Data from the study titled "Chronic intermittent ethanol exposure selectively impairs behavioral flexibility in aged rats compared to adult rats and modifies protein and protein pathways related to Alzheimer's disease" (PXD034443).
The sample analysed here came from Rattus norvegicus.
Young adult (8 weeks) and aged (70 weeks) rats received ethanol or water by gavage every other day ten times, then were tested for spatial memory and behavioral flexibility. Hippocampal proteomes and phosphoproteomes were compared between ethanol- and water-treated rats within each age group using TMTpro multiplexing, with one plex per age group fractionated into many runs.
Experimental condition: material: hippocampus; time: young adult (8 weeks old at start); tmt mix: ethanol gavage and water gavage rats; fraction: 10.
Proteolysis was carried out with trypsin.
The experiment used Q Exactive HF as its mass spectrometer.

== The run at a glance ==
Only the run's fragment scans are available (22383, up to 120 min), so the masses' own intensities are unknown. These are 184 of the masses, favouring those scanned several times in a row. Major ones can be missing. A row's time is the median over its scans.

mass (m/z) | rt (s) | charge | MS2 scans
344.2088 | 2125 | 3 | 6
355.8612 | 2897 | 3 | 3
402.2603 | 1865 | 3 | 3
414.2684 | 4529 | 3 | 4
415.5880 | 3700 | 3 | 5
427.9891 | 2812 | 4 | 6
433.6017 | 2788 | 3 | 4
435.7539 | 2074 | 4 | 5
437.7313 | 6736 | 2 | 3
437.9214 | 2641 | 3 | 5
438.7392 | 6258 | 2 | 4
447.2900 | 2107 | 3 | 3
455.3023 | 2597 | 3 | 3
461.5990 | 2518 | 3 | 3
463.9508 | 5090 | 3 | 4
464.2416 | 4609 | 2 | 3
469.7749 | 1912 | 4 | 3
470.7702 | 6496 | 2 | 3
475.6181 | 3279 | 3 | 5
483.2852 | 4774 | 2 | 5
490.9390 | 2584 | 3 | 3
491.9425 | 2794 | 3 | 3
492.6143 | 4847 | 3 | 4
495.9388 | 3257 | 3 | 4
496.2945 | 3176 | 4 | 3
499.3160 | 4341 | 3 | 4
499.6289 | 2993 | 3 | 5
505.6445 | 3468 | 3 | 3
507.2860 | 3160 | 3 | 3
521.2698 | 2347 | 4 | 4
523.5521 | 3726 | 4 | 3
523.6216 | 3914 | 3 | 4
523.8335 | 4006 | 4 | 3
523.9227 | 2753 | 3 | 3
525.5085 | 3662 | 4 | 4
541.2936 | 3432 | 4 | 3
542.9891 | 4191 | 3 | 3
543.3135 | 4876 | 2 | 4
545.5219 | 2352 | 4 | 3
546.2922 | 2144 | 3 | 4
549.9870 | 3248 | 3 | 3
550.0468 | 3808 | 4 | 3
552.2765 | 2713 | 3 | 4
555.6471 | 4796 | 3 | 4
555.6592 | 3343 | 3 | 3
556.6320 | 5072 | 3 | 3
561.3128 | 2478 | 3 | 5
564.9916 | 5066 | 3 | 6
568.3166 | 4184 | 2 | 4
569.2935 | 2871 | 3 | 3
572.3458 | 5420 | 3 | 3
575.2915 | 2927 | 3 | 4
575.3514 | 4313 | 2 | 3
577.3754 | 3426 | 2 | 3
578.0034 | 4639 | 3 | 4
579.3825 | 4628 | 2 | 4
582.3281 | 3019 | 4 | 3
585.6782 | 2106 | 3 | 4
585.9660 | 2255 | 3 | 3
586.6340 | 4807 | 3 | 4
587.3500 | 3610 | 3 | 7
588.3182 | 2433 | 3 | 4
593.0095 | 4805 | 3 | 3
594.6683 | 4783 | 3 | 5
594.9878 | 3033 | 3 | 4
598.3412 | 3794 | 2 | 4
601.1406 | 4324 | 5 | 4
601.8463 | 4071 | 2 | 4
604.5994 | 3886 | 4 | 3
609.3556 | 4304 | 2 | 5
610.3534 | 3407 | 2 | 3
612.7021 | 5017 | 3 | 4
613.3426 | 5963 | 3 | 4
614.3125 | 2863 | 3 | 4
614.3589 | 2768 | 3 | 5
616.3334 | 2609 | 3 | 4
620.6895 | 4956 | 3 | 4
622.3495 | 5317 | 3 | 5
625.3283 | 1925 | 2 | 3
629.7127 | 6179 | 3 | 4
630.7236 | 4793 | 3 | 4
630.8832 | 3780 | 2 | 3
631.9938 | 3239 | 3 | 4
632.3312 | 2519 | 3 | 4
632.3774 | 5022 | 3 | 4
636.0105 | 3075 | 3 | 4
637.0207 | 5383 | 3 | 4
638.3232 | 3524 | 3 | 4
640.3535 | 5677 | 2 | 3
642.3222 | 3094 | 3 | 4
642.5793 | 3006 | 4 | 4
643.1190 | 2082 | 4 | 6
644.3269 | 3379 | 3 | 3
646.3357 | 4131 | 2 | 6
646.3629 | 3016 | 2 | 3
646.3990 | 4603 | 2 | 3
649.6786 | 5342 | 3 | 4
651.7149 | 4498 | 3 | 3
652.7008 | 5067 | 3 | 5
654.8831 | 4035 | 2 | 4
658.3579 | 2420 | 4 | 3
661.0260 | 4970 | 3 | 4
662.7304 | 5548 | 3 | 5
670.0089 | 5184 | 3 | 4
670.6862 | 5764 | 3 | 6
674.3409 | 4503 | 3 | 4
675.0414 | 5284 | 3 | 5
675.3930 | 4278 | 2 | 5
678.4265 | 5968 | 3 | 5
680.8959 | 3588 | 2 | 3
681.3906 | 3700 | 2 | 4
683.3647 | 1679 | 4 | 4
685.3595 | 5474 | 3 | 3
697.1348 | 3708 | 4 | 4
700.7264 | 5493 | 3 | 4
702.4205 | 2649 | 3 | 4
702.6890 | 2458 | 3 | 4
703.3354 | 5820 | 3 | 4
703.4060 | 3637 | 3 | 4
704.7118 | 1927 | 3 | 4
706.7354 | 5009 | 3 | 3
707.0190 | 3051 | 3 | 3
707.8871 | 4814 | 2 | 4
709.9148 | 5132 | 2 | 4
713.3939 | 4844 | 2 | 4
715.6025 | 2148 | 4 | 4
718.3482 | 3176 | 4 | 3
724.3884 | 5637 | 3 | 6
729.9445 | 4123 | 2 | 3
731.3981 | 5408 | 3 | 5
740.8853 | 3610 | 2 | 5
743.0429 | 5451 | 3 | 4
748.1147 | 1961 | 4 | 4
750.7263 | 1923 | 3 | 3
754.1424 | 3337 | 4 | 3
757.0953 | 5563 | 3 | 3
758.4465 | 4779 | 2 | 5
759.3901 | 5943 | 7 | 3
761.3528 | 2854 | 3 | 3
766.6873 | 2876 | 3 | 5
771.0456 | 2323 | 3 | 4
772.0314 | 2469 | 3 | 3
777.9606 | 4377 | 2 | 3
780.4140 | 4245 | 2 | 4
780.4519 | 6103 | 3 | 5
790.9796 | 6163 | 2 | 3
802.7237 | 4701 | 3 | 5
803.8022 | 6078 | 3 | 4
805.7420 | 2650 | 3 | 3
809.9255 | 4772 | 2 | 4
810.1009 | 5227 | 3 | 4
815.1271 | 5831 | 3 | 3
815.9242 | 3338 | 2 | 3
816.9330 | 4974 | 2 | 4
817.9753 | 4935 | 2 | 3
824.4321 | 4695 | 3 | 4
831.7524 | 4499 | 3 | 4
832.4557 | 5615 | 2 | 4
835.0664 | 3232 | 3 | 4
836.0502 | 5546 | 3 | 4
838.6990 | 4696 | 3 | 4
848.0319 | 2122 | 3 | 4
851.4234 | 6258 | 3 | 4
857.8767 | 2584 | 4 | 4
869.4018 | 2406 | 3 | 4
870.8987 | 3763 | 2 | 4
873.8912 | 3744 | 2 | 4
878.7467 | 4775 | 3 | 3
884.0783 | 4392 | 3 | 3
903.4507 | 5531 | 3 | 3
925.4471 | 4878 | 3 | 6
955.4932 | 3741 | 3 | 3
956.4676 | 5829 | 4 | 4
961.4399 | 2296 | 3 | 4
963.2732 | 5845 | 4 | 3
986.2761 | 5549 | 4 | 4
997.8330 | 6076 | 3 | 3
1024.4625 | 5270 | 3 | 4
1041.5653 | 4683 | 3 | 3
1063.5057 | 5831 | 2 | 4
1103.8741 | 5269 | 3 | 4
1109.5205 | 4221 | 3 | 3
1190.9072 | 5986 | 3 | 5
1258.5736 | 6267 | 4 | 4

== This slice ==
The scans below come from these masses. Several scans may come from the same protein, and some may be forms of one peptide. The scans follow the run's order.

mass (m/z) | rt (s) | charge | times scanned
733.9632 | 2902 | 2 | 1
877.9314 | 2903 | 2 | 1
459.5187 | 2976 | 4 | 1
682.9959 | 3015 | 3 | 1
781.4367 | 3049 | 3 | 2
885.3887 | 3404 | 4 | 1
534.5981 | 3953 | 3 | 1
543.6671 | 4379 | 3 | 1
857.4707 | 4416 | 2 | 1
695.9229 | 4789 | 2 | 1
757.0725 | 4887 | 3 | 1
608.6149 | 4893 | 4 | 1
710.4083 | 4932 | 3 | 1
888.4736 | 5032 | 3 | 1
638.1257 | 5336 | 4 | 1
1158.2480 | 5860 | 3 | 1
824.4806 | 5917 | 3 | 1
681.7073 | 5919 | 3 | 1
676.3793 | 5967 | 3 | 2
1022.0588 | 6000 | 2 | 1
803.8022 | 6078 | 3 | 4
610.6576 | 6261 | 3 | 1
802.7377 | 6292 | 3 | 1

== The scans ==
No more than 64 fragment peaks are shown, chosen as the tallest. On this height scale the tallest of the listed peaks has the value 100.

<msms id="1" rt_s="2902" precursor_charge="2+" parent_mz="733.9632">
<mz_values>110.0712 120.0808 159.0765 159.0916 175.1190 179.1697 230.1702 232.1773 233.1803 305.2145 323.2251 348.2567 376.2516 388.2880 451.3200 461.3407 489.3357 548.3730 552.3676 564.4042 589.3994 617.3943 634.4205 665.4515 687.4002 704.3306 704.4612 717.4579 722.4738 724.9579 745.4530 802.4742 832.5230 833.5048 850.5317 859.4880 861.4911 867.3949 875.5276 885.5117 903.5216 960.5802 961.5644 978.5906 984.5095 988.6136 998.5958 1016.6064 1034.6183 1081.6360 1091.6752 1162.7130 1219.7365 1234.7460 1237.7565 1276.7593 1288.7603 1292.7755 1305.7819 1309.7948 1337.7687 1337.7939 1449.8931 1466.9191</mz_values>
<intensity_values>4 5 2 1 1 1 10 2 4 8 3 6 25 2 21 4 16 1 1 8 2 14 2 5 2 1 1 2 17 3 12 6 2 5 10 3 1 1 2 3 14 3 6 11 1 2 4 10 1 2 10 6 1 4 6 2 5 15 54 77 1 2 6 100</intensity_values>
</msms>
Matched peaks: y1 = 451.3200, y2 = 564.4042, y3 = 665.4515, y4 = 722.4738, y5 = 850.5317, y6 = 978.5906, y7 = 1091.6752, b1 = 376.2516, b2 = 489.3357, b3 = 617.3943, b4 = 745.4530, b5 = 802.4742, b6 = 903.5216, b7 = 1016.6064, y4-H2O = 704.4612, y5-H2O = 832.5230, y5-NH3 = 833.5048, y6-H2O = 960.5802, y6-NH3 = 961.5644, b6-H2O = 885.5117, b7-H2O = 998.5958, a1 = 348.2567, a2 = 461.3407, a3 = 589.3994, a4 = 717.4579, a6 = 875.5276, a7 = 988.6136, prec-H2O^2 = 724.9579, prec = 1466.9191, cleaved tag = 305.2145
Assignment: (+304.21)-AIQQGTIK(+304.21) [0.99]

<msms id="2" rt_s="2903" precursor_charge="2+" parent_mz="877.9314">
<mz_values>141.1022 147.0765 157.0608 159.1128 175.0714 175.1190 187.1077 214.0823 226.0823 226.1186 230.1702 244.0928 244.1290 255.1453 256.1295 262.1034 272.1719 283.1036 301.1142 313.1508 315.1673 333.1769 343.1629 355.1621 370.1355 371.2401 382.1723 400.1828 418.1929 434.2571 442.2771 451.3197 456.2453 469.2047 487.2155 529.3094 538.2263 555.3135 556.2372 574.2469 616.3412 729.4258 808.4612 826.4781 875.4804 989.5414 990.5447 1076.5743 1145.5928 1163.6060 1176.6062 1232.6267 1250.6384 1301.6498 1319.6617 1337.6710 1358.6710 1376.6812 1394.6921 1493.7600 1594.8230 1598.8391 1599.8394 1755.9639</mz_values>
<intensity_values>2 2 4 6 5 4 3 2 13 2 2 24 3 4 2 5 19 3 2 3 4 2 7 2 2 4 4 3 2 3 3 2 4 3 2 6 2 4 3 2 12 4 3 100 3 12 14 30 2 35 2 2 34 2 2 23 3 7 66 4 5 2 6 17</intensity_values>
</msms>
Matched peaks: y1 = 175.1190, y2 = 272.1719, y3 = 371.2401, y4 = 442.2771, y5 = 529.3094, y6 = 616.3412, y7 = 729.4258, y8 = 826.4781, y9 = 989.5414, y10 = 1076.5743, y11 = 1163.6060, y12 = 1250.6384, y13 = 1337.6710, y14 = 1394.6921, y15 = 1493.7600, b2 = 175.0714, b3 = 262.1034, b5 = 418.1929, y2-NH3 = 255.1453, y8-H2O = 808.4612, y11-H2O = 1145.5928, y12-H2O = 1232.6267, y13-H2O = 1319.6617, y14-H2O = 1376.6812, b2-H2O = 157.0608, b3-H2O = 244.0928, b4-H2O = 343.1629, b5-H2O = 400.1828, b6-H2O = 487.2155, b7-H2O = 574.2469, a2 = 147.0765, internal-SV-CO = 159.1128, internal-SV = 187.1077, internal-SVG-H2O = 226.1186, internal-SVG = 244.1290, internal-PISSA = 456.2453, internal-PISSAV = 555.3135, y9 M+1 = 990.5447
Assignment: SSSVGSSSSYPISSAVPR [0.99]

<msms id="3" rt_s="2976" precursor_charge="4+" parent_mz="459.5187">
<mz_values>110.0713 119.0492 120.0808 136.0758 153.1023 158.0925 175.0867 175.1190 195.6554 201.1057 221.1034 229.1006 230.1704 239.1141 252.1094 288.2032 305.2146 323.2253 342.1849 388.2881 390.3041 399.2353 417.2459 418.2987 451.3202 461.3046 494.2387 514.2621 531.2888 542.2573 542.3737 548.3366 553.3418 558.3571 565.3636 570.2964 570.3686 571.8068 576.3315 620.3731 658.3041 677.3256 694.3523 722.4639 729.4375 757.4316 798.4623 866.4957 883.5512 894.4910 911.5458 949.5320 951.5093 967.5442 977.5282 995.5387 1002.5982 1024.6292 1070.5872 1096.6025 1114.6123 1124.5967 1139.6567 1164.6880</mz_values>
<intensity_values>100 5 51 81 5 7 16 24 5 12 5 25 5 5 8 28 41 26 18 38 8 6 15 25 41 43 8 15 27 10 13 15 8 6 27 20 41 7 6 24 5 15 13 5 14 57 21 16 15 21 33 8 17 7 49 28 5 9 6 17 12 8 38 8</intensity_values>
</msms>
Matched peaks: y1 = 451.3202, y2 = 565.3636, b2 = 570.3686, b4 = 798.4623, b5 = 911.5458, b6 = 1024.6292, b7 = 1139.6567, y2-NH3 = 548.3366, b2-NH3 = 553.3418, a2 = 542.3737, a5 = 883.5512, internal-PML = 342.1849, internal-PMLID = 570.2964, imm. H = 110.0713, cleaved tag = 305.2146
Assignment: HK(+304.21)PMLIDMNK(+304.21) [0.99]

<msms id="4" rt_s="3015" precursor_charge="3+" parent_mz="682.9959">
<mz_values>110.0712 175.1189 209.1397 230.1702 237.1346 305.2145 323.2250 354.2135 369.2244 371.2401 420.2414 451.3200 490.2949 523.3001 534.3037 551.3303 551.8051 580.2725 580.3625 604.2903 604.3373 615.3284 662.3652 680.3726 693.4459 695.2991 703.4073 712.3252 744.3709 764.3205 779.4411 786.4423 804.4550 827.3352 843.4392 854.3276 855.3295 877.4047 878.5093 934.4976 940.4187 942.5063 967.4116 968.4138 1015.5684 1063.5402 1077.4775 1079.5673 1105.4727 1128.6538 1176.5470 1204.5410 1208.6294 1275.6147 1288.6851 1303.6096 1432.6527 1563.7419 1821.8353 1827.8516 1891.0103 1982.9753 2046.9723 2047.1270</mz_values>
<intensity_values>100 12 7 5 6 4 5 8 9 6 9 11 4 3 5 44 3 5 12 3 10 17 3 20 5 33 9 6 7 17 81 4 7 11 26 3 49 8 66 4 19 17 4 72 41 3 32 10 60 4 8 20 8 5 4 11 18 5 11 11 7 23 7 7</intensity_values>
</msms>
Matched peaks: y1 = 175.1189, y3 = 371.2401, y5 = 615.3284, y6 = 744.3709, y7 = 843.4392, y8 = 942.5063, y9 = 1079.5673, b1 = 420.2414, b2 = 580.2725, b3 = 695.2991, b4 = 855.3295, b5 = 968.4138, b6 = 1105.4727, b7 = 1204.5410, b8 = 1303.6096, b9 = 1432.6527, y3-NH3 = 354.2135, y5-CH4SO = 551.3303, y6-CH4SO = 680.3726, y7-CH4SO = 779.4411, y8-CH4SO = 878.5093, y9-CH4SO = 1015.5684, y10-CH4SO = 1128.6538, y11-CH4SO = 1288.6851, y13-CH4SO = 1563.7419, a4 = 827.3352, a5 = 940.4187, a6 = 1077.4775, a7 = 1176.5470, a8 = 1275.6147, prec = 2046.9723, internal-HV-CO = 209.1397, internal-HV = 237.1346, imm. H = 110.0712, cleaved tag = 305.2145
Assignment: (+304.21)-DC(+57.02)DC(+57.02)LHVVEPM(+15.99)PVR [0.99]
Looks chimeric with: (+304.21)-GQNVTEEEC(+57.02)LEK(+304.21), 3+, precursor 682.02. Ions: y1 = 451.3200, b2 = 490.2949, y2 = 580.3625, b3 = 604.3373, y3 = 693.4459, b4 = 703.4073, b5 = 804.4550

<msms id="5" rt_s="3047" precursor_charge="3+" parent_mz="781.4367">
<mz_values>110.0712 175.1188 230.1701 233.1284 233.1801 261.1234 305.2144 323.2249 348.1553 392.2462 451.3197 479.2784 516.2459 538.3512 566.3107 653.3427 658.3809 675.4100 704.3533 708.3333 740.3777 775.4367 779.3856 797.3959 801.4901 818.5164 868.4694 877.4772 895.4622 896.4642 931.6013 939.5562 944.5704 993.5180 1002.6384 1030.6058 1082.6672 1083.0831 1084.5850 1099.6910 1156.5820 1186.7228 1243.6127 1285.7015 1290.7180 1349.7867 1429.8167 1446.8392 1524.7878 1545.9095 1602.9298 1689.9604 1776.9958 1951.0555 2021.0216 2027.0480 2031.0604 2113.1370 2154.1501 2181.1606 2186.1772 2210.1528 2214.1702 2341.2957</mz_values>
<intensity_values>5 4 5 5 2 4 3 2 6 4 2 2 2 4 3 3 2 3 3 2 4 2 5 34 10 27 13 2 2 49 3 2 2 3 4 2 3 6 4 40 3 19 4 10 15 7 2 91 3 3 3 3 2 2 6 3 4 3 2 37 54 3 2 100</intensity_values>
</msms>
Matched peaks: y1 = 175.1188, y4 = 818.5164, y5 = 931.6013, y6 = 1002.6384, y7 = 1099.6910, y8 = 1186.7228, y9 = 1349.7867, y10 = 1446.8392, y11 = 1545.9095, y12 = 1602.9298, y13 = 1689.9604, y14 = 1776.9958, y16 = 1951.0555, b1 = 392.2462, b2 = 479.2784, b3 = 566.3107, b4 = 653.3427, b5 = 740.3777, b6 = 797.3959, b7 = 896.4642, b8 = 993.5180, b9 = 1156.5820, b10 = 1243.6127, b13 = 1524.7878, y4-NH3 = 801.4901, y7-NH3 = 1082.6672, y10-NH3 = 1429.8167, b6-H2O = 779.3856, a7 = 868.4694, prec-H2O^3 = 775.4367, internal-PY-CO = 233.1284, internal-PY = 261.1234, internal-PYS = 348.1553, internal-PYSPA = 516.2459, cleaved tag = 305.2144
Assignment: (+304.21)-SSSSSGVPYSPAIPNK(+304.21)R [0.99]

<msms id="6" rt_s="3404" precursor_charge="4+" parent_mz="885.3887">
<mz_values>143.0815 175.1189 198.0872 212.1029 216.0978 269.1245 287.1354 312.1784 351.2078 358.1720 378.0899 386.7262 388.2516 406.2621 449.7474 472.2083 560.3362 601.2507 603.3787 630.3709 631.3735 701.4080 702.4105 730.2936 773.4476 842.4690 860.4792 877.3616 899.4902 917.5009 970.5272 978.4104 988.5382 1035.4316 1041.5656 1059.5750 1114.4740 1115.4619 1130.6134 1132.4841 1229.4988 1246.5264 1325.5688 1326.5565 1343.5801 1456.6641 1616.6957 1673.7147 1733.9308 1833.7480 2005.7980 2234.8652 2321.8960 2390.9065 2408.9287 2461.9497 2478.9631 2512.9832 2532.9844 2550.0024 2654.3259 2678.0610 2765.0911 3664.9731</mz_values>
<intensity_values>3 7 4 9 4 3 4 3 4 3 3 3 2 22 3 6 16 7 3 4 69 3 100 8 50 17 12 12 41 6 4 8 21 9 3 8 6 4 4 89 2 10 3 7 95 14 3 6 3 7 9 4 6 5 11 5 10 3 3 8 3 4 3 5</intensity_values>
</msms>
Matched peaks: y1 = 175.1189, y2 = 312.1784, y3 = 472.2083, y4 = 601.2507, y5 = 730.2936, y6 = 877.3616, y7 = 978.4104, y8 = 1035.4316, y9 = 1132.4841, y10 = 1246.5264, y11 = 1343.5801, y12 = 1456.6641, y13 = 1616.6957, y14 = 1673.7147, y15 = 1833.7480, y17 = 2005.7980, y19 = 2234.8652, y20 = 2321.8960, y21 = 2408.9287, b1 = 406.2621, b3 = 560.3362, b4 = 631.3735, b5 = 702.4105, b6 = 773.4476, b7 = 860.4792, b8 = 917.5009, b9 = 988.5382, b10 = 1059.5750, b11 = 1130.6134, y9-H2O = 1114.4740, y9-NH3 = 1115.4619, y10-NH3 = 1229.4988, y11-H2O = 1325.5688, y11-NH3 = 1326.5565, y21-H2O = 2390.9065, y22-H2O = 2461.9497, y23-H2O = 2532.9844, b7-H2O = 842.4690, b8-H2O = 899.4902, b9-H2O = 970.5272, b10-H2O = 1041.5656, a4 = 603.3787, internal-AA = 143.0815, internal-ASG-H2O = 198.0872, internal-PN = 212.1029, internal-ASG = 216.0978, internal-NPG = 269.1245, internal-AASG = 287.1354, internal-C(+57.02)GC(+57.02) = 378.0899
Assignment: (+304.21)-TPGAAASGAAASSNDGN(+0.98)C(+57.02)GC(+57.02)LPNPGTFEEC(+57.02)HR [0.85]; alternatively (+304.21)-TPGAAASGAAASSN(+0.98)DGNC(+57.02)GC(+57.02)LPNPGTFEEC(+57.02)HR [0.10]

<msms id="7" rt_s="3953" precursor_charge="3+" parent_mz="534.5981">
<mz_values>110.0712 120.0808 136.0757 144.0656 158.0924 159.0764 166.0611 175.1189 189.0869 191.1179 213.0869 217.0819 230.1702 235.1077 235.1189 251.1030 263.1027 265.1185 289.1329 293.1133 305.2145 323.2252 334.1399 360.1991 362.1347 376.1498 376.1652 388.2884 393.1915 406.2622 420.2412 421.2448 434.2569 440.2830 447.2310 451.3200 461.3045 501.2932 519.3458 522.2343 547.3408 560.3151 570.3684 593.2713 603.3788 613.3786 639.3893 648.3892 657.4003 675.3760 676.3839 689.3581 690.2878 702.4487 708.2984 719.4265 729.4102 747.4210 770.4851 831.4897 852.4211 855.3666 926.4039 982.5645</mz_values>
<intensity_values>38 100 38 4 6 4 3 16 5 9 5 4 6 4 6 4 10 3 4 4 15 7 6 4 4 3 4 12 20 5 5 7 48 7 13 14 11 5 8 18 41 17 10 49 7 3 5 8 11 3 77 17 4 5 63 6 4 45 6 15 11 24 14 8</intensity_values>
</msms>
Matched peaks: y1 = 175.1189, y3 = 393.1915, y4 = 522.2343, y5 = 593.2713, y6 = 708.2984, y7 = 855.3666, y8 = 926.4039, b1 = 434.2569, b2 = 547.3408, b3 = 676.3839, b4 = 747.4210, y1-NH3 = 158.0924, y2-NH3 = 289.1329, y3-NH3 = 376.1652, y6-H2O = 690.2878, b4-H2O = 729.4102, a1 = 406.2622, a2 = 519.3458, a3 = 648.3892, a4 = 719.4265, internal-ES-CO = 189.0869, internal-ES = 217.0819, internal-FD-CO = 235.1077, internal-FD = 263.1027, internal-AFD = 334.1399, imm. F = 120.0808, cleaved tag = 305.2145
Assignment: (+304.21)-EIEAFDAESMR [0.99]

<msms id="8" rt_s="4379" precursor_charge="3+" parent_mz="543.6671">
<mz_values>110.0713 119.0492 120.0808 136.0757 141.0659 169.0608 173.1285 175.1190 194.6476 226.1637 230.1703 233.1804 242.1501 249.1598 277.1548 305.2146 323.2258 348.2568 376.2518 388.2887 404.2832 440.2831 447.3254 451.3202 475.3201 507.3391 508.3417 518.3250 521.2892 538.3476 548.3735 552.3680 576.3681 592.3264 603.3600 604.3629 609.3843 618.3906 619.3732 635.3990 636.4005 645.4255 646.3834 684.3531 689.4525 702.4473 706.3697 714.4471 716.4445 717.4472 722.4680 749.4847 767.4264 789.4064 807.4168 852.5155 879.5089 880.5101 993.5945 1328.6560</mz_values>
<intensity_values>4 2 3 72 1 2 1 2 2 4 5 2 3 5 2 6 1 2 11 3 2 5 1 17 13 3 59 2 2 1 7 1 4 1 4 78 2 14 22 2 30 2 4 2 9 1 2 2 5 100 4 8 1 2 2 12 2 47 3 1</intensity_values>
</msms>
Matched peaks: y1 = 451.3202, y1^2 = 226.1637, y2 = 508.3417, y3 = 636.4005, y4 = 749.4847, b1 = 376.2518, b2 = 475.3201, b3 = 604.3629, b4 = 717.4472, b5 = 880.5101, b6 = 993.5945, y3-H2O = 618.3906, y3-NH3 = 619.3732, a1 = 348.2568, a2 = 447.3254, a3 = 576.3681, a4 = 689.4525, a5 = 852.5155, internal-IQ = 242.1501, internal-LY-CO = 249.1598, internal-LY = 277.1548, imm. Y = 136.0757, cleaved tag = 305.2146
Assignment: (+304.21)-AVELYIQGK(+304.21) [0.99]

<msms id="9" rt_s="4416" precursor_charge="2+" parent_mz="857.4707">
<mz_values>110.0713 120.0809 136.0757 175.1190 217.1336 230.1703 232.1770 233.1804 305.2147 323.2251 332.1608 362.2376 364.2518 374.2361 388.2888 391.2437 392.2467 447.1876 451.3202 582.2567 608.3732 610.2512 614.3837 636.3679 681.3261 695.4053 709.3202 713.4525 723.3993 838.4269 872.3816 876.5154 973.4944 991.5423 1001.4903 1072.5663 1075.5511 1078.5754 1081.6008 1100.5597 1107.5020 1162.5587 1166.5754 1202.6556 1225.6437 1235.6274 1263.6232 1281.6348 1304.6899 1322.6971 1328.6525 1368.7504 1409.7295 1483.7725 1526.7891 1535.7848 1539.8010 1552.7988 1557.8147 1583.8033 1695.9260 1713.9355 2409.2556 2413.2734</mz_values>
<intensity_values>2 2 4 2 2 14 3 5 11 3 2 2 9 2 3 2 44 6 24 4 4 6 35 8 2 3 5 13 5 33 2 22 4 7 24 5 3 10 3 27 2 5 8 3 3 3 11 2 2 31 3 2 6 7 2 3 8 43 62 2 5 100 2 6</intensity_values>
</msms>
Matched peaks: y1 = 451.3202, y2 = 614.3837, y3 = 713.4525, y4 = 876.5154, y5 = 991.5423, y6 = 1078.5754, y7 = 1225.6437, y8 = 1322.6971, b1 = 392.2467, b3 = 636.3679, b4 = 723.3993, b5 = 838.4269, b6 = 1001.4903, b7 = 1100.5597, b8 = 1263.6232, y8-H2O = 1304.6899, a1 = 364.2518, a3 = 608.3732, a4 = 695.4053, a6 = 973.4944, a7 = 1072.5663, a8 = 1235.6274, prec = 1713.9355, internal-PFS = 332.1608, internal-PFSD = 447.1876, internal-PFSDY = 610.2512, internal-PFSDYV = 709.3202, imm. F = 120.0809, imm. Y = 136.0757, cleaved tag = 305.2147
Assignment: (+304.21)-SPFSDYVYK(+304.21) [0.99]

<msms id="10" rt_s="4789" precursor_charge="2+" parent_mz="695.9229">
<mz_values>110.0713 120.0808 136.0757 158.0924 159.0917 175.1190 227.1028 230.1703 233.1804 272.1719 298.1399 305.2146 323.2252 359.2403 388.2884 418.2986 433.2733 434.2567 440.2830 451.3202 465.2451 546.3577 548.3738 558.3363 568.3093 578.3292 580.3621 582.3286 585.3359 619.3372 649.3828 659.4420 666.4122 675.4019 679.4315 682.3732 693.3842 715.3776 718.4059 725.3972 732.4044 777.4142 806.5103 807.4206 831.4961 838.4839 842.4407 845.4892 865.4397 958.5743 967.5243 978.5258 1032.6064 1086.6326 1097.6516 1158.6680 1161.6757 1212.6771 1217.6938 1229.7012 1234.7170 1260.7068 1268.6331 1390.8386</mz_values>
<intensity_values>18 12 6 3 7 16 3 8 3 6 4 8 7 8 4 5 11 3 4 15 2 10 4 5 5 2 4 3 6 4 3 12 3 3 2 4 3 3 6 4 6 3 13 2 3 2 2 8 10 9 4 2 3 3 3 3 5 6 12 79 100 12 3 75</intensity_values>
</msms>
Matched peaks: y1 = 175.1190, y3 = 359.2403, y5 = 585.3359, y6 = 732.4044, y7 = 845.4892, y8 = 958.5743, b1 = 433.2733, b2 = 546.3577, b3 = 659.4420, b4 = 806.5103, b6 = 1032.6064, y1-NH3 = 158.0924, y5-NH3 = 568.3093, y6-NH3 = 715.3776, prec = 1390.8386, internal-PEA = 298.1399, imm. F = 120.0808, cleaved tag = 305.2146
Assignment: (+304.21)-QIIFPEALR [0.99]

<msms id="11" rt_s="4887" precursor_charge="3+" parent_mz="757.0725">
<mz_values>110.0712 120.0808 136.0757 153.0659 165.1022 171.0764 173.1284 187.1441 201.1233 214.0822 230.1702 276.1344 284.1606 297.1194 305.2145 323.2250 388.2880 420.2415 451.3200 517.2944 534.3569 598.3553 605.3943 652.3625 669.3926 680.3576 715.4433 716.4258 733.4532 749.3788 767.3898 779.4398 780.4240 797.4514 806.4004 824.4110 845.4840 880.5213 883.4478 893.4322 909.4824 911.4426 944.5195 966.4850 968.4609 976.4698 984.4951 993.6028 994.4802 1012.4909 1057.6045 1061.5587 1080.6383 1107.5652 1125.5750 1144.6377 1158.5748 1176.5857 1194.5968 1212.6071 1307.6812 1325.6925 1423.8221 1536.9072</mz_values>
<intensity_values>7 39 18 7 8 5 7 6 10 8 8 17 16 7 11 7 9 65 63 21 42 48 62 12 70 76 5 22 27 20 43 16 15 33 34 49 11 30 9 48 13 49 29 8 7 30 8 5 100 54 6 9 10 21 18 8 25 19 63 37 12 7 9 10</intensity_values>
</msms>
Matched peaks: y1 = 451.3200, y2 = 598.3553, y3 = 669.3926, y4 = 797.4514, y5 = 944.5195, y6 = 1057.6045, y7 = 1144.6377, b1 = 420.2415, b2 = 517.2944, b3 = 680.3576, b4 = 767.3898, b5 = 824.4110, b6 = 911.4426, b7 = 1012.4909, b8 = 1125.5750, b9 = 1212.6071, b10 = 1325.6925, y2-CH4SO = 534.3569, y3-CH4SO = 605.3943, y4-CH4SO = 733.4532, y4-H2O = 779.4398, y4-NH3 = 780.4240, y5-CH4SO = 880.5213, y6-CH4SO = 993.6028, y7-CH4SO = 1080.6383, b4-H2O = 749.3788, b5-H2O = 806.4004, b6-H2O = 893.4322, b7-H2O = 994.4802, b8-H2O = 1107.5652, b9-H2O = 1194.5968, b10-H2O = 1307.6812, a3 = 652.3625, a6 = 883.4478, a7 = 984.4951, internal-IS-CO = 173.1284, internal-IS = 201.1233, internal-FQ = 276.1344, imm. F = 120.0808, imm. Y = 136.0757, cleaved tag = 305.2145
Assignment: (+304.21)-DPYSGSTISLFQAM(+15.99)K(+304.21) [0.99]

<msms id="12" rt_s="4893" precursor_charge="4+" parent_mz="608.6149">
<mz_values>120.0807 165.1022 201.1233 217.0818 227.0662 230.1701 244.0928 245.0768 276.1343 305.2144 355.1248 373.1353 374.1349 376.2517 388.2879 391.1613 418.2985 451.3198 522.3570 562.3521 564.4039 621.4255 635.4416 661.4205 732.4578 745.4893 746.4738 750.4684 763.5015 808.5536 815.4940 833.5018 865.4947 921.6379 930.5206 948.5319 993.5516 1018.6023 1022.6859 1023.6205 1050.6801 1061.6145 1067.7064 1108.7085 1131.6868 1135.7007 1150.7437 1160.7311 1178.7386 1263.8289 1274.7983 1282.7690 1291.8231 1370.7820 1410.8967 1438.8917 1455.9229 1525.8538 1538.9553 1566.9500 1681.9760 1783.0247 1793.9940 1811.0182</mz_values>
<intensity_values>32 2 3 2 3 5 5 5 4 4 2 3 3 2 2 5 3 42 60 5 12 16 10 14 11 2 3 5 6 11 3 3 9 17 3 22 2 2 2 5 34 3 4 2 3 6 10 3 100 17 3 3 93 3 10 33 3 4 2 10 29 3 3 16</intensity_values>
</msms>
Matched peaks: y1 = 451.3198, y2 = 522.3570, y3 = 621.4255, y4 = 750.4684, y5 = 865.4947, y6 = 993.5516, b1 = 376.2517, b2 = 808.5536, b3 = 921.6379, b4 = 1050.6801, b5 = 1178.7386, b6 = 1291.8231, b7 = 1438.8917, b8 = 1566.9500, b9 = 1681.9760, b10 = 1811.0182, y4-H2O = 732.4578, b5-H2O = 1160.7311, b6-NH3 = 1274.7983, b10-NH3 = 1793.9940, a4 = 1022.6859, a5 = 1150.7437, a6 = 1263.8289, a7 = 1410.8967, a8 = 1538.9553, a10 = 1783.0247, internal-DE-CO = 217.0818, internal-DE-H2O = 227.0662, internal-QD = 244.0928, internal-DE = 245.0768, internal-FQ = 276.1343, internal-QDE-H2O = 355.1248, internal-QDE = 373.1353, internal-FQD = 391.1613, imm. F = 120.0807, cleaved tag = 305.2144
Assignment: (+304.21)-AK(+304.21)LEQLFQDEVAK(+304.21) [0.99]

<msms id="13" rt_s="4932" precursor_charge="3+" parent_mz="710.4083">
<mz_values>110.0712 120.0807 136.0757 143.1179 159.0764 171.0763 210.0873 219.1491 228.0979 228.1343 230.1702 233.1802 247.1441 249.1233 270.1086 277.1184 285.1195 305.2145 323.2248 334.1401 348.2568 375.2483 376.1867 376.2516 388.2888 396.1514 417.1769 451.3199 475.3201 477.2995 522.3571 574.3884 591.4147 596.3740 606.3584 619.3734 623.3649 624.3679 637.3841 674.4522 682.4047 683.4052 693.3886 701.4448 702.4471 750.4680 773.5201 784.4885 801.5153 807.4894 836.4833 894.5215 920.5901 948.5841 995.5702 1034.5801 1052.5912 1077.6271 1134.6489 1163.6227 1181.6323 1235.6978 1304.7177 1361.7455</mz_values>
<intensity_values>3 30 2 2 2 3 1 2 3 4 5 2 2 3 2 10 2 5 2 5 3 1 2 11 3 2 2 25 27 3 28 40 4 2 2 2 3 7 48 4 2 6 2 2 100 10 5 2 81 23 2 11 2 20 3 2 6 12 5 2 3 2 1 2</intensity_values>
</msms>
Matched peaks: y1 = 451.3199, y2 = 522.3571, y3 = 637.3841, y4 = 750.4680, y5 = 807.4894, y6 = 894.5215, y7 = 995.5702, y8 = 1052.5912, y9 = 1181.6323, b1 = 376.2516, b2 = 475.3201, b3 = 574.3884, b4 = 702.4471, b5 = 801.5153, b6 = 948.5841, b7 = 1077.6271, b8 = 1134.6489, b9 = 1235.6978, y3-H2O = 619.3734, y8-H2O = 1034.5801, y9-H2O = 1163.6227, b5-NH3 = 784.4885, b10-H2O = 1304.7177, b11-H2O = 1361.7455, a1 = 348.2568, a4 = 674.4522, a5 = 773.5201, a6 = 920.5901, internal-GT = 159.0764, internal-VF-CO = 219.1491, internal-VQ = 228.1343, internal-VF = 247.1441, internal-FE-CO = 249.1233, internal-FE = 277.1184, internal-FEG = 334.1401, internal-VFE = 376.1867, imm. F = 120.0807, cleaved tag = 305.2145
Assignment: (+304.21)-AVVQVFEGTSGIDAK(+304.21) [0.99]

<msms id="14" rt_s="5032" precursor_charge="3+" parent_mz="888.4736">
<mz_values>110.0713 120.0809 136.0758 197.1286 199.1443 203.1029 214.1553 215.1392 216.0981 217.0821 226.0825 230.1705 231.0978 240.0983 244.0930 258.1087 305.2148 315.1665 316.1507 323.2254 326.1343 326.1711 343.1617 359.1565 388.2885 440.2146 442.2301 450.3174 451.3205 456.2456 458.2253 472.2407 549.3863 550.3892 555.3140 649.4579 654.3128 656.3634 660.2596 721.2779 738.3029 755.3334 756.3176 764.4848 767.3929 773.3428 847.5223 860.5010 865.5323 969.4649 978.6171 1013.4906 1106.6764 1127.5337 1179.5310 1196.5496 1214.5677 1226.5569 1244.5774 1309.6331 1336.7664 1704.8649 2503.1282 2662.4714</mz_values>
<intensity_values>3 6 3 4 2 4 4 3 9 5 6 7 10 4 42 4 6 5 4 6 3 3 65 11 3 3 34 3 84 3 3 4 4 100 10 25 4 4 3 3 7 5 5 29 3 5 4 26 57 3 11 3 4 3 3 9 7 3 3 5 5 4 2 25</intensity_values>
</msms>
Matched peaks: y1 = 451.3205, y2 = 550.3892, y3 = 649.4579, y4 = 764.4848, y5 = 865.5323, y6 = 978.6171, y7 = 1106.6764, y9 = 1336.7664, b2 = 244.0930, b3 = 343.1617, b4 = 442.2301, b5 = 555.3140, b6 = 656.3634, b9 = 1013.4906, b10 = 1127.5337, b11 = 1214.5677, y5-H2O = 847.5223, b2-H2O = 226.0825, b3-NH3 = 326.1343, b7-H2O = 767.3929, b11-H2O = 1196.5496, b12-H2O = 1309.6331, a2 = 216.0981, a3 = 315.1665, internal-IT-H2O = 197.1286, internal-VV = 199.1443, internal-TE-CO = 203.1029, internal-IT = 215.1392, internal-TD = 217.0821, internal-TE = 231.0978, internal-EQ-H2O = 240.0983, internal-EQ = 258.1087, internal-TDV = 316.1507, internal-TEQ = 359.1565, internal-ITEN = 458.2253, internal-ITEQ = 472.2407, cleaved tag = 305.2148
Assignment: NEVVITENNNSITEQITDVVK(+304.21) [0.99]

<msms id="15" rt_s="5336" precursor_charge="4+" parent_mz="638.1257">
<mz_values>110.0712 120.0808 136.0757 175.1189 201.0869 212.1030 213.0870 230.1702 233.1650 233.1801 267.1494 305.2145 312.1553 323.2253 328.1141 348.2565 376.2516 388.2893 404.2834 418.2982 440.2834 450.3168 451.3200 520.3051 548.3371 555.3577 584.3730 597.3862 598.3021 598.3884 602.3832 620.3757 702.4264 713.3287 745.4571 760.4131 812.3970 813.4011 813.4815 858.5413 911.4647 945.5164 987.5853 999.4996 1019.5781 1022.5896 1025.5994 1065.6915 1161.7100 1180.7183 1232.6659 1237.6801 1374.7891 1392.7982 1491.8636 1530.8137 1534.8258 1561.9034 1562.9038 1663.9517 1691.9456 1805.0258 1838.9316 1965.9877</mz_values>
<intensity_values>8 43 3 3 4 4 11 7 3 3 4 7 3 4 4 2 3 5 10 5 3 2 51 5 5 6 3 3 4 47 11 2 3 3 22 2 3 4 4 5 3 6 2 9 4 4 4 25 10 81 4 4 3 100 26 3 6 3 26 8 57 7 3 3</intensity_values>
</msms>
Matched peaks: y1 = 451.3200, y2 = 598.3884, y3 = 745.4571, y4 = 858.5413, y5 = 987.5853, b1 = 376.2516, b3 = 520.3051, b5 = 1065.6915, b6 = 1180.7183, b8 = 1392.7982, b9 = 1491.8636, b10 = 1562.9038, b11 = 1691.9456, b12 = 1805.0258, b8-H2O = 1374.7891, a1 = 348.2565, a11 = 1663.9517, internal-AE = 201.0869, internal-DP = 213.0870, internal-PDV = 312.1553, internal-DPD = 328.1141, internal-K(+304.21)D = 548.3371, internal-K(+304.21)DPD = 760.4131, imm. F = 120.0808, cleaved tag = 305.2145
Assignment: (+304.21)-AGSLK(+304.21)DPDVAELFFK(+304.21) [0.99]

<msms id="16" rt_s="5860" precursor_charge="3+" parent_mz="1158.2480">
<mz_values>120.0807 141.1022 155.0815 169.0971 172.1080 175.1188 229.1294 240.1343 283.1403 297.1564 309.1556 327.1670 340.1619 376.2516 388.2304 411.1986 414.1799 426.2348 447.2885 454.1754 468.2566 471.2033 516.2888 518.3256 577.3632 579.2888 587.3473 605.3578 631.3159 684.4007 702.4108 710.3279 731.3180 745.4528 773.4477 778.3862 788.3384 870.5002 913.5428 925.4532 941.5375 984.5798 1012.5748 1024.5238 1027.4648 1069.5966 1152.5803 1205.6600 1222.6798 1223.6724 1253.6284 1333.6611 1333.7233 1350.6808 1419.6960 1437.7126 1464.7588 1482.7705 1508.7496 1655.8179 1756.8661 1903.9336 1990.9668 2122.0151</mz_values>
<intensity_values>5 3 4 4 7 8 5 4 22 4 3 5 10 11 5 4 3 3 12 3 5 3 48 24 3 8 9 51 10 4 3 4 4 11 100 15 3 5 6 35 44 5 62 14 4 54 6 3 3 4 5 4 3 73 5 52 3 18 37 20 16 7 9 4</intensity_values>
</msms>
Matched peaks: y1 = 175.1188, y3 = 388.2304, y5 = 516.2888, y6 = 631.3159, y7 = 778.3862, y8 = 925.4532, y9 = 1024.5238, y10 = 1152.5803, y11 = 1253.6284, y12 = 1350.6808, y13 = 1437.7126, y14 = 1508.7496, y15 = 1655.8179, y16 = 1756.8661, y17 = 1903.9336, y18 = 1990.9668, y19 = 2122.0151, b1 = 376.2516, b2 = 447.2885, b3 = 518.3256, b4 = 605.3578, b5 = 702.4108, b6 = 773.4477, b7 = 870.5002, b8 = 941.5375, b9 = 1012.5748, b10 = 1069.5966, b12 = 1223.6724, b14 = 1482.7705, y12-NH3 = 1333.6611, y13-H2O = 1419.6960, b4-H2O = 587.3473, b5-H2O = 684.4007, b12-H2O = 1205.6600, b13-H2O = 1333.7233, b14-H2O = 1464.7588, a4 = 577.3632, a6 = 745.4528, a8 = 913.5428, a9 = 984.5798, internal-PA-CO = 141.1022, internal-GP = 155.0815, internal-PA = 169.0971, internal-APA = 240.1343, internal-PGQ = 283.1403, internal-PAAG = 297.1564, internal-PTQ-H2O = 309.1556, internal-PTQ = 327.1670, internal-GPGQ = 340.1619, internal-PGQM = 414.1799, internal-PTQV = 426.2348, imm. F = 120.0807
Assignment: (+304.21)-AAASPAPAAGPGQMSFTFASPTQVFFDGANVR [0.99]

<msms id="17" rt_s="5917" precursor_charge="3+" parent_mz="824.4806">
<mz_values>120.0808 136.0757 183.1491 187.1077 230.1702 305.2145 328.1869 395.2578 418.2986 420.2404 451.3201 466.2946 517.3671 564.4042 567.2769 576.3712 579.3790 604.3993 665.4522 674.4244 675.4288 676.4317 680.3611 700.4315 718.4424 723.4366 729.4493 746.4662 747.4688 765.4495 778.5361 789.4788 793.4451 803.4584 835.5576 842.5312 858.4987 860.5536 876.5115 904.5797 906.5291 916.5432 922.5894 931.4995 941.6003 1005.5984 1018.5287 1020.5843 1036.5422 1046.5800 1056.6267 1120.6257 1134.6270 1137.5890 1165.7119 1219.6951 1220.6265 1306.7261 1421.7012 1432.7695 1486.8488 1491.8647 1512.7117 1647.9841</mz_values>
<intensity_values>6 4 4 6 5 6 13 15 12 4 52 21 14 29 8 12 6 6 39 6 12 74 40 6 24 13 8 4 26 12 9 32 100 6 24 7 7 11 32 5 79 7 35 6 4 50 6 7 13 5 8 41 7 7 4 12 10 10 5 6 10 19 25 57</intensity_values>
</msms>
Matched peaks: y1 = 451.3201, y2 = 564.4042, y3 = 665.4522, y4 = 778.5361, y5 = 835.5576, y6 = 922.5894, y9 = 1165.7119, b1 = 420.2404, b2 = 567.2769, b3 = 680.3611, b4 = 793.4451, b5 = 906.5291, b6 = 1005.5984, b7 = 1120.6257, b8 = 1219.6951, b9 = 1306.7261, y6-H2O = 904.5797, b4-CH4SO = 729.4493, b5-CH4SO = 842.5312, b6-CH4SO = 941.6003, b7-CH4SO = 1056.6267, b11-H2O = 1432.7695, a4 = 765.4495, internal-VS = 187.1077, internal-LVD = 328.1869, cleaved tag = 305.2145
Assignment: (+304.21)-DM(+15.99)LILVDVSGSVSGLTLK(+304.21) [0.99]

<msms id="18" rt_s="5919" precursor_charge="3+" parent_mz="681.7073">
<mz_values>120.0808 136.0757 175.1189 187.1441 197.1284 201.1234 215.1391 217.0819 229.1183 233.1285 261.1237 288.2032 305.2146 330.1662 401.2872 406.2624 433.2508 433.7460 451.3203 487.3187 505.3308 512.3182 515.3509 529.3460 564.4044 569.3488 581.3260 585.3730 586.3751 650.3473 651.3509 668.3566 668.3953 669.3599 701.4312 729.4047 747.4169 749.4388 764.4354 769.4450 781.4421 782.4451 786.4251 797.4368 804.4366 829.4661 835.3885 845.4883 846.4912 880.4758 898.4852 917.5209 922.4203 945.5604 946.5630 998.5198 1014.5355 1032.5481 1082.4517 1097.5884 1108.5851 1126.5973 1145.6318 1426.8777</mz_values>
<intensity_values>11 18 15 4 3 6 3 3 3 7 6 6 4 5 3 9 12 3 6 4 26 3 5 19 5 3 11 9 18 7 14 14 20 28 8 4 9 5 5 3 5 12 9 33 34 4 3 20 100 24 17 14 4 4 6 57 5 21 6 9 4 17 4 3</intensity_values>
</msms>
Matched peaks: y1 = 175.1189, y2 = 288.2032, y3 = 401.2872, y4 = 529.3460, y5 = 747.4169, y6 = 804.4366, y7 = 917.5209, y8 = 1032.5481, y9 = 1145.6318, b1 = 406.2624, b2 = 505.3308, b3 = 668.3953, b4 = 797.4368, b5 = 898.4852, b7 = 1126.5973, y4-NH3 = 512.3182, y8-H2O = 1014.5355, b2-H2O = 487.3187, b5-H2O = 880.4758, b7-H2O = 1108.5851, a4 = 769.4450, internal-TLD = 330.1662, imm. Y = 136.0757, cleaved tag = 305.2146
Assignment: (+304.21)-TVYETLDIGW(+31.99)QLLR [0.90]

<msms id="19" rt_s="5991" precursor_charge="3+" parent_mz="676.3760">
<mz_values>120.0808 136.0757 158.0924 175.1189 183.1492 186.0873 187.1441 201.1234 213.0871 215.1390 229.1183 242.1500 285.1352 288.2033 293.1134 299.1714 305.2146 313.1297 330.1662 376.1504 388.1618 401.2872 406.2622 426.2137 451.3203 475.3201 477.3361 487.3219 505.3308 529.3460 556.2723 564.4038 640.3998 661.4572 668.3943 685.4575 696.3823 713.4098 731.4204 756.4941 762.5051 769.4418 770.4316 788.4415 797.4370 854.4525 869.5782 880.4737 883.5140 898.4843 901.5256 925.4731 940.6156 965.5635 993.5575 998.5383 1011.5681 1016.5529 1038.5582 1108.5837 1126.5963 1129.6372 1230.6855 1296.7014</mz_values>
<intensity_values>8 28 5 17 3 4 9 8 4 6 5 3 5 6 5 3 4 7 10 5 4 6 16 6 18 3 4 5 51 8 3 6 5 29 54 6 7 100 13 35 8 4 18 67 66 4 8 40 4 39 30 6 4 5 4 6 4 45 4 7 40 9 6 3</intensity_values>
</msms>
Compared with scan 18, this peptide measures about 15.99 Da lighter. The peaks in common include scan 18's b3, b4, b5, b7, y1, y2, y3 and y4. Shifted by that mass: that scan's y5 to 731.4204, y6 to 788.4415, y7 to 901.5256, y8 to 1016.5529, y9 to 1129.6372.
Matched peaks: y1 = 175.1189, y2 = 288.2033, y3 = 401.2872, y4 = 529.3460, y5 = 731.4204, y6 = 788.4415, y7 = 901.5256, y8 = 1016.5529, y9 = 1129.6372, y10 = 1230.6855, b1 = 406.2622, b2 = 505.3308, b3 = 668.3943, b4 = 797.4370, b5 = 898.4843, b6 = 1011.5681, b7 = 1126.5963, b9 = 1296.7014, y1-NH3 = 158.0924, y8-H2O = 998.5383, b2-H2O = 487.3219, b5-H2O = 880.4737, b6-H2O = 993.5575, b7-H2O = 1108.5837, a2 = 477.3361, a3 = 640.3998, a4 = 769.4418, internal-TL-CO = 187.1441, internal-LD-CO = 201.1234, internal-TL = 215.1390, internal-LD = 229.1183, internal-QL = 242.1500, internal-YE = 293.1134, internal-TLD = 330.1662, internal-GW(+15.99)Q = 388.1618, imm. Y = 136.0757, cleaved tag = 305.2146
Assignment: (+304.21)-TVYETLDIGW(+15.99)QLLR [0.90]

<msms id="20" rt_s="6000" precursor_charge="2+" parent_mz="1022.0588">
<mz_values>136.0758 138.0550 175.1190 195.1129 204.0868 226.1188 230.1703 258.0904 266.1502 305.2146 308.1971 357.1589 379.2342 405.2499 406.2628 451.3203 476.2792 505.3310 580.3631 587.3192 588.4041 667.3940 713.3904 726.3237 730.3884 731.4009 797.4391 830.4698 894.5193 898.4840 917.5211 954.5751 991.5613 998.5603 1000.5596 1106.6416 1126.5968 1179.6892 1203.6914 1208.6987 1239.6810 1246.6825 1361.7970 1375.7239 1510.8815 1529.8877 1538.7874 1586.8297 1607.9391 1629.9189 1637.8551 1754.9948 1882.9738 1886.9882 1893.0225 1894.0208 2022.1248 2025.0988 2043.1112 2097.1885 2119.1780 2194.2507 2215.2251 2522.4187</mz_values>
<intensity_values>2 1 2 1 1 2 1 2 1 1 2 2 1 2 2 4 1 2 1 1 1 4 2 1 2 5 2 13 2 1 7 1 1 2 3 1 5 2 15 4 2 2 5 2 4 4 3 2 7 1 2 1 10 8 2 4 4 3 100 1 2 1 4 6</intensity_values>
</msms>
Matched peaks: y1 = 175.1190, y7 = 917.5211, y10 = 1246.6825, y11 = 1375.7239, y12 = 1538.7874, y13 = 1637.8551, b1 = 406.2628, b2 = 505.3310, b4 = 797.4391, b5 = 898.4840, b7 = 1126.5968, b8 = 1239.6810, y5-NH3 = 730.3884, prec = 2043.1112, imm. Y = 136.0758, cleaved tag = 305.2146
Assignment: (+304.21)-TVYETLDIGW(+31.99)QLLR [0.35]

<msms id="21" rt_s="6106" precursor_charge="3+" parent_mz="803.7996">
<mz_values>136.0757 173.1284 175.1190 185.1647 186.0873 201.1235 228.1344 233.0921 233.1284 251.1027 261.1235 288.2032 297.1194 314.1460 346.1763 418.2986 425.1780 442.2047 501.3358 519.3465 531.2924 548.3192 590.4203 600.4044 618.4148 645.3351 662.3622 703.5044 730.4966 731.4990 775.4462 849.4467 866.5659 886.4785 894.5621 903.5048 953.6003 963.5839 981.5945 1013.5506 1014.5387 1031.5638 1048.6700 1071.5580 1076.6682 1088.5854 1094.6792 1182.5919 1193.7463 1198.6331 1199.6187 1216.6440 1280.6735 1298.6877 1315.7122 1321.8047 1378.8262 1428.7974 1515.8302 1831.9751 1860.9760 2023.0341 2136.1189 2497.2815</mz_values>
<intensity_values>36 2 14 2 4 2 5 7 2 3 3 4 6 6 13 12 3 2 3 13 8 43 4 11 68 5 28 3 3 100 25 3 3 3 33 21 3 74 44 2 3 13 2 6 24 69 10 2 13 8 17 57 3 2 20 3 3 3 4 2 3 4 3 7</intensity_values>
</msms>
Matched peaks: y1 = 175.1190, y2 = 288.2032, y4 = 548.3192, y5 = 662.3622, y6 = 775.4462, y7 = 903.5048, y8 = 1031.5638, y9 = 1088.5854, y10 = 1216.6440, y11 = 1315.7122, y12 = 1428.7974, y13 = 1515.8302, b1 = 418.2986, b2 = 519.3465, b3 = 618.4148, b4 = 731.4990, b5 = 894.5621, b6 = 981.5945, b7 = 1094.6792, b8 = 1193.7463, b9 = 1321.8047, b10 = 1378.8262, y4-NH3 = 531.2924, y5-NH3 = 645.3351, y7-NH3 = 886.4785, y8-NH3 = 1014.5387, y9-NH3 = 1071.5580, y10-NH3 = 1199.6187, y11-NH3 = 1298.6877, b2-H2O = 501.3358, b3-H2O = 600.4044, b6-H2O = 963.5839, b7-H2O = 1076.6682, a3 = 590.4203, a4 = 703.5044, a5 = 866.5659, a6 = 953.6003, internal-TV-CO = 173.1284, internal-QG = 186.0873, internal-TV = 201.1235, internal-VQ = 228.1344, internal-YS-H2O = 233.0921, internal-PY-CO = 233.1284, internal-YS = 251.1027, internal-PY = 261.1235, internal-QGQ = 314.1460, internal-QGQQ = 442.2047, imm. Y = 136.0757
Assignment: (+304.21)-ITVLYSLVQGQQLNPYLR [0.99]

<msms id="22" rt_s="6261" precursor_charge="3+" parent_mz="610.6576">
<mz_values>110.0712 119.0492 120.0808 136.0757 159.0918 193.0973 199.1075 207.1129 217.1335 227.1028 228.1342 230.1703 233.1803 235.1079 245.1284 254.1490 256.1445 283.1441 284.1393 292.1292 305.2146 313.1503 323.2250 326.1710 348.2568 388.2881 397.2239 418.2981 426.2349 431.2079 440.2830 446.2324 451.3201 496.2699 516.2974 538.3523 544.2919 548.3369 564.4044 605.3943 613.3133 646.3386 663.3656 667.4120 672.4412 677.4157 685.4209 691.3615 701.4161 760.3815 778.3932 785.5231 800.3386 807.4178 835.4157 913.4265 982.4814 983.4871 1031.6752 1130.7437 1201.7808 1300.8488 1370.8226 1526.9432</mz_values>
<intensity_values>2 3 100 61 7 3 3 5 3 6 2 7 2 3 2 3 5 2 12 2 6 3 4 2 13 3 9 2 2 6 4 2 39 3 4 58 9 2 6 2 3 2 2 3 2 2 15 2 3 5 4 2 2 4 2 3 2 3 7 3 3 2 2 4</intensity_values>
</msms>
Matched peaks: y1 = 451.3201, y2 = 538.3523, y3 = 685.4209, b2 = 245.1284, b3 = 431.2079, b4 = 544.2919, b5 = 691.3615, b6 = 778.3932, b8 = 982.4814, y3-H2O = 667.4120, b6-H2O = 760.3815, a2 = 217.1335, a4 = 516.2974, a5 = 663.3656, internal-FS-CO = 207.1129, internal-FS = 235.1079, internal-PW-CO = 256.1445, internal-PW = 284.1393, internal-SFG = 292.1292, internal-PWL = 397.2239, imm. F = 120.0808, imm. Y = 136.0757, imm. W = 159.0918, cleaved tag = 305.2146
Assignment: FPWLFSFGYFSK(+304.21) [0.99]

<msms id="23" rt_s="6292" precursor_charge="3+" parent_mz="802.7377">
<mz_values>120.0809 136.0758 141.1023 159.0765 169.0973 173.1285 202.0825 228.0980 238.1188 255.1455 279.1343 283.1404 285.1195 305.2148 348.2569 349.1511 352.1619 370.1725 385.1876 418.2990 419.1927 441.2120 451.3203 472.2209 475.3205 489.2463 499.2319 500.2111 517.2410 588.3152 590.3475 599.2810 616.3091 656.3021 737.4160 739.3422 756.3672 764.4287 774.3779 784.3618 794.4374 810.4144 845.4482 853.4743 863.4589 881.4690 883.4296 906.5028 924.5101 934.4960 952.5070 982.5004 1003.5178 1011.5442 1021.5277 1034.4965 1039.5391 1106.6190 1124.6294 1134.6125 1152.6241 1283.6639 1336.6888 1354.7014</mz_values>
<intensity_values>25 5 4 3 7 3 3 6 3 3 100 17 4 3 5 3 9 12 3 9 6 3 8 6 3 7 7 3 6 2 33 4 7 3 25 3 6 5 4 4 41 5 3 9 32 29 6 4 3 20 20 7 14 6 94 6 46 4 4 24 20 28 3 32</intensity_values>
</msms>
Matched peaks: y2 = 279.1343, b1 = 418.2990, b2 = 475.3205, b3 = 590.3475, b4 = 737.4160, b5 = 794.4374, b6 = 881.4690, b7 = 952.5070, b8 = 1039.5391, b9 = 1152.6241, b10 = 1283.6639, b11 = 1354.7014, y4-H2O = 419.1927, y10-H2O = 1034.4965, b6-H2O = 863.4589, b7-H2O = 934.4960, b8-H2O = 1021.5277, b9-H2O = 1134.6125, b11-H2O = 1336.6888, a6 = 853.4743, a7 = 924.5101, a8 = 1011.5442, a9 = 1124.6294, internal-AP-CO = 141.1023, internal-SA = 159.0765, internal-AP = 169.0973, internal-NS = 202.0825, internal-PAN = 283.1404, internal-NSF = 349.1511, internal-PANS = 370.1725, internal-PANSF = 517.2410, internal-PANSFV = 616.3091, imm. F = 120.0809, imm. Y = 136.0758, cleaved tag = 305.2148
Assignment: (+304.21)-LGDFGSASIMAPANSFVGTPY [0.99]

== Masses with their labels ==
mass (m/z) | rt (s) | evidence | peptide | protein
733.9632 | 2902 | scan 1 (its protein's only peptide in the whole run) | (+304.21)-AIQQGTIK(+304.21) | Scpep1 (rests on one peptide)
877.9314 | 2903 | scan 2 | SSSVGSSSSYPISSAVPR | Plec
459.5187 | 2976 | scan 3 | HK(+304.21)PMLIDMNK(+304.21) | Plec
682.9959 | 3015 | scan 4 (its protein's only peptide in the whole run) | (+304.21)-DC(+57.02)DC(+57.02)LHVVEPM(+15.99)PVR | Tmem9b (rests on one peptide)
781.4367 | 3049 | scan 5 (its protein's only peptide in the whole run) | (+304.21)-SSSSSGVPYSPAIPNK(+304.21)R | Exoc7 (rests on one peptide)
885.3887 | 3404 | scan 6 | (+304.21)-TPGAAASGAAASSNDGN(+0.98)C(+57.02)GC(+57.02)LPNPGTFEEC(+57.02)HR (site uncertain) | Tomm40
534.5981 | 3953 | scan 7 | (+304.21)-EIEAFDAESMR | Taok2 (or a close relative)
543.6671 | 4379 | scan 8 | (+304.21)-AVELYIQGK(+304.21) | Cacna2d1
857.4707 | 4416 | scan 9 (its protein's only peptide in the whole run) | (+304.21)-SPFSDYVYK(+304.21) | Dpysl3 (rests on one peptide)
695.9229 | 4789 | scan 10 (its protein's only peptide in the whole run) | (+304.21)-QIIFPEALR | Smg1 (rests on one peptide)
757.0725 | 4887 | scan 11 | (+304.21)-DPYSGSTISLFQAM(+15.99)K(+304.21) | Plec
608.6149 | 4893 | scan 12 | (+304.21)-AK(+304.21)LEQLFQDEVAK(+304.21) | Plec
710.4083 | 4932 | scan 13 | (+304.21)-AVVQVFEGTSGIDAK(+304.21) | Atp6v1b2
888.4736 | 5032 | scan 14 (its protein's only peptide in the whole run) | NEVVITENNNSITEQITDVVK(+304.21) | Robo2 (rests on one peptide)
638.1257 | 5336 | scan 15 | (+304.21)-AGSLK(+304.21)DPDVAELFFK(+304.21) | Taok2 (or a close relative)
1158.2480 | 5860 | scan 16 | (+304.21)-AAASPAPAAGPGQMSFTFASPTQVFFDGANVR | Atp5f1d
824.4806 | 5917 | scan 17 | (+304.21)-DM(+15.99)LILVDVSGSVSGLTLK(+304.21) | Cacna2d1
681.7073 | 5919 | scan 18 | (+304.21)-TVYETLDIGW(+31.99)QLLR | Atp6v1b2
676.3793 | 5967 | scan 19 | (+304.21)-TVYETLDIGW(+15.99)QLLR | Atp6v1b2
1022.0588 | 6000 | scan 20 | (+304.21)-TVYETLDIGW(+31.99)QLLR (only a guess) | Atp6v1b2, if the peptide is right
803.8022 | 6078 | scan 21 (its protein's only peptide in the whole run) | (+304.21)-ITVLYSLVQGQQLNPYLR | Ube3a (rests on one peptide)
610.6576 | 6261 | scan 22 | FPWLFSFGYFSK(+304.21) | Sccpdh
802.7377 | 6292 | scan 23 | (+304.21)-LGDFGSASIMAPANSFVGTPY | Taok2 (or a close relative)

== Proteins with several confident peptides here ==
- Scans 2, 3, 11 and 12: 4 peptides of Plectin (Plec, P30427). These scans cover residues 343-352, 2654-2666, 3578-3592 and 4387-4404 of its 4687 residues.
- Scans 7, 15 and 23: 3 peptides of Isoform 2 of Serine/threonine-protein kinase TAO2 (Taok2, Q9JLS3-2). These scans cover residues 7-21, 167-187 and 910-920 of its 1056 residues. Each could also come from a close relative.
- Scans 8 and 17: 2 peptides of Voltage-dependent calcium channel subunit alpha-2/delta-1 (Cacna2d1, P54290). These scans cover residues 252-269 and 785-793 of its 1091 residues.
- Scans 13, 18 and 19: 2 peptides of V-type proton ATPase subunit B, brain isoform (Atp6v1b2, P62815). These scans cover residues 94-108 and 472-485 of its 511 residues. Scan 20 may belong here too.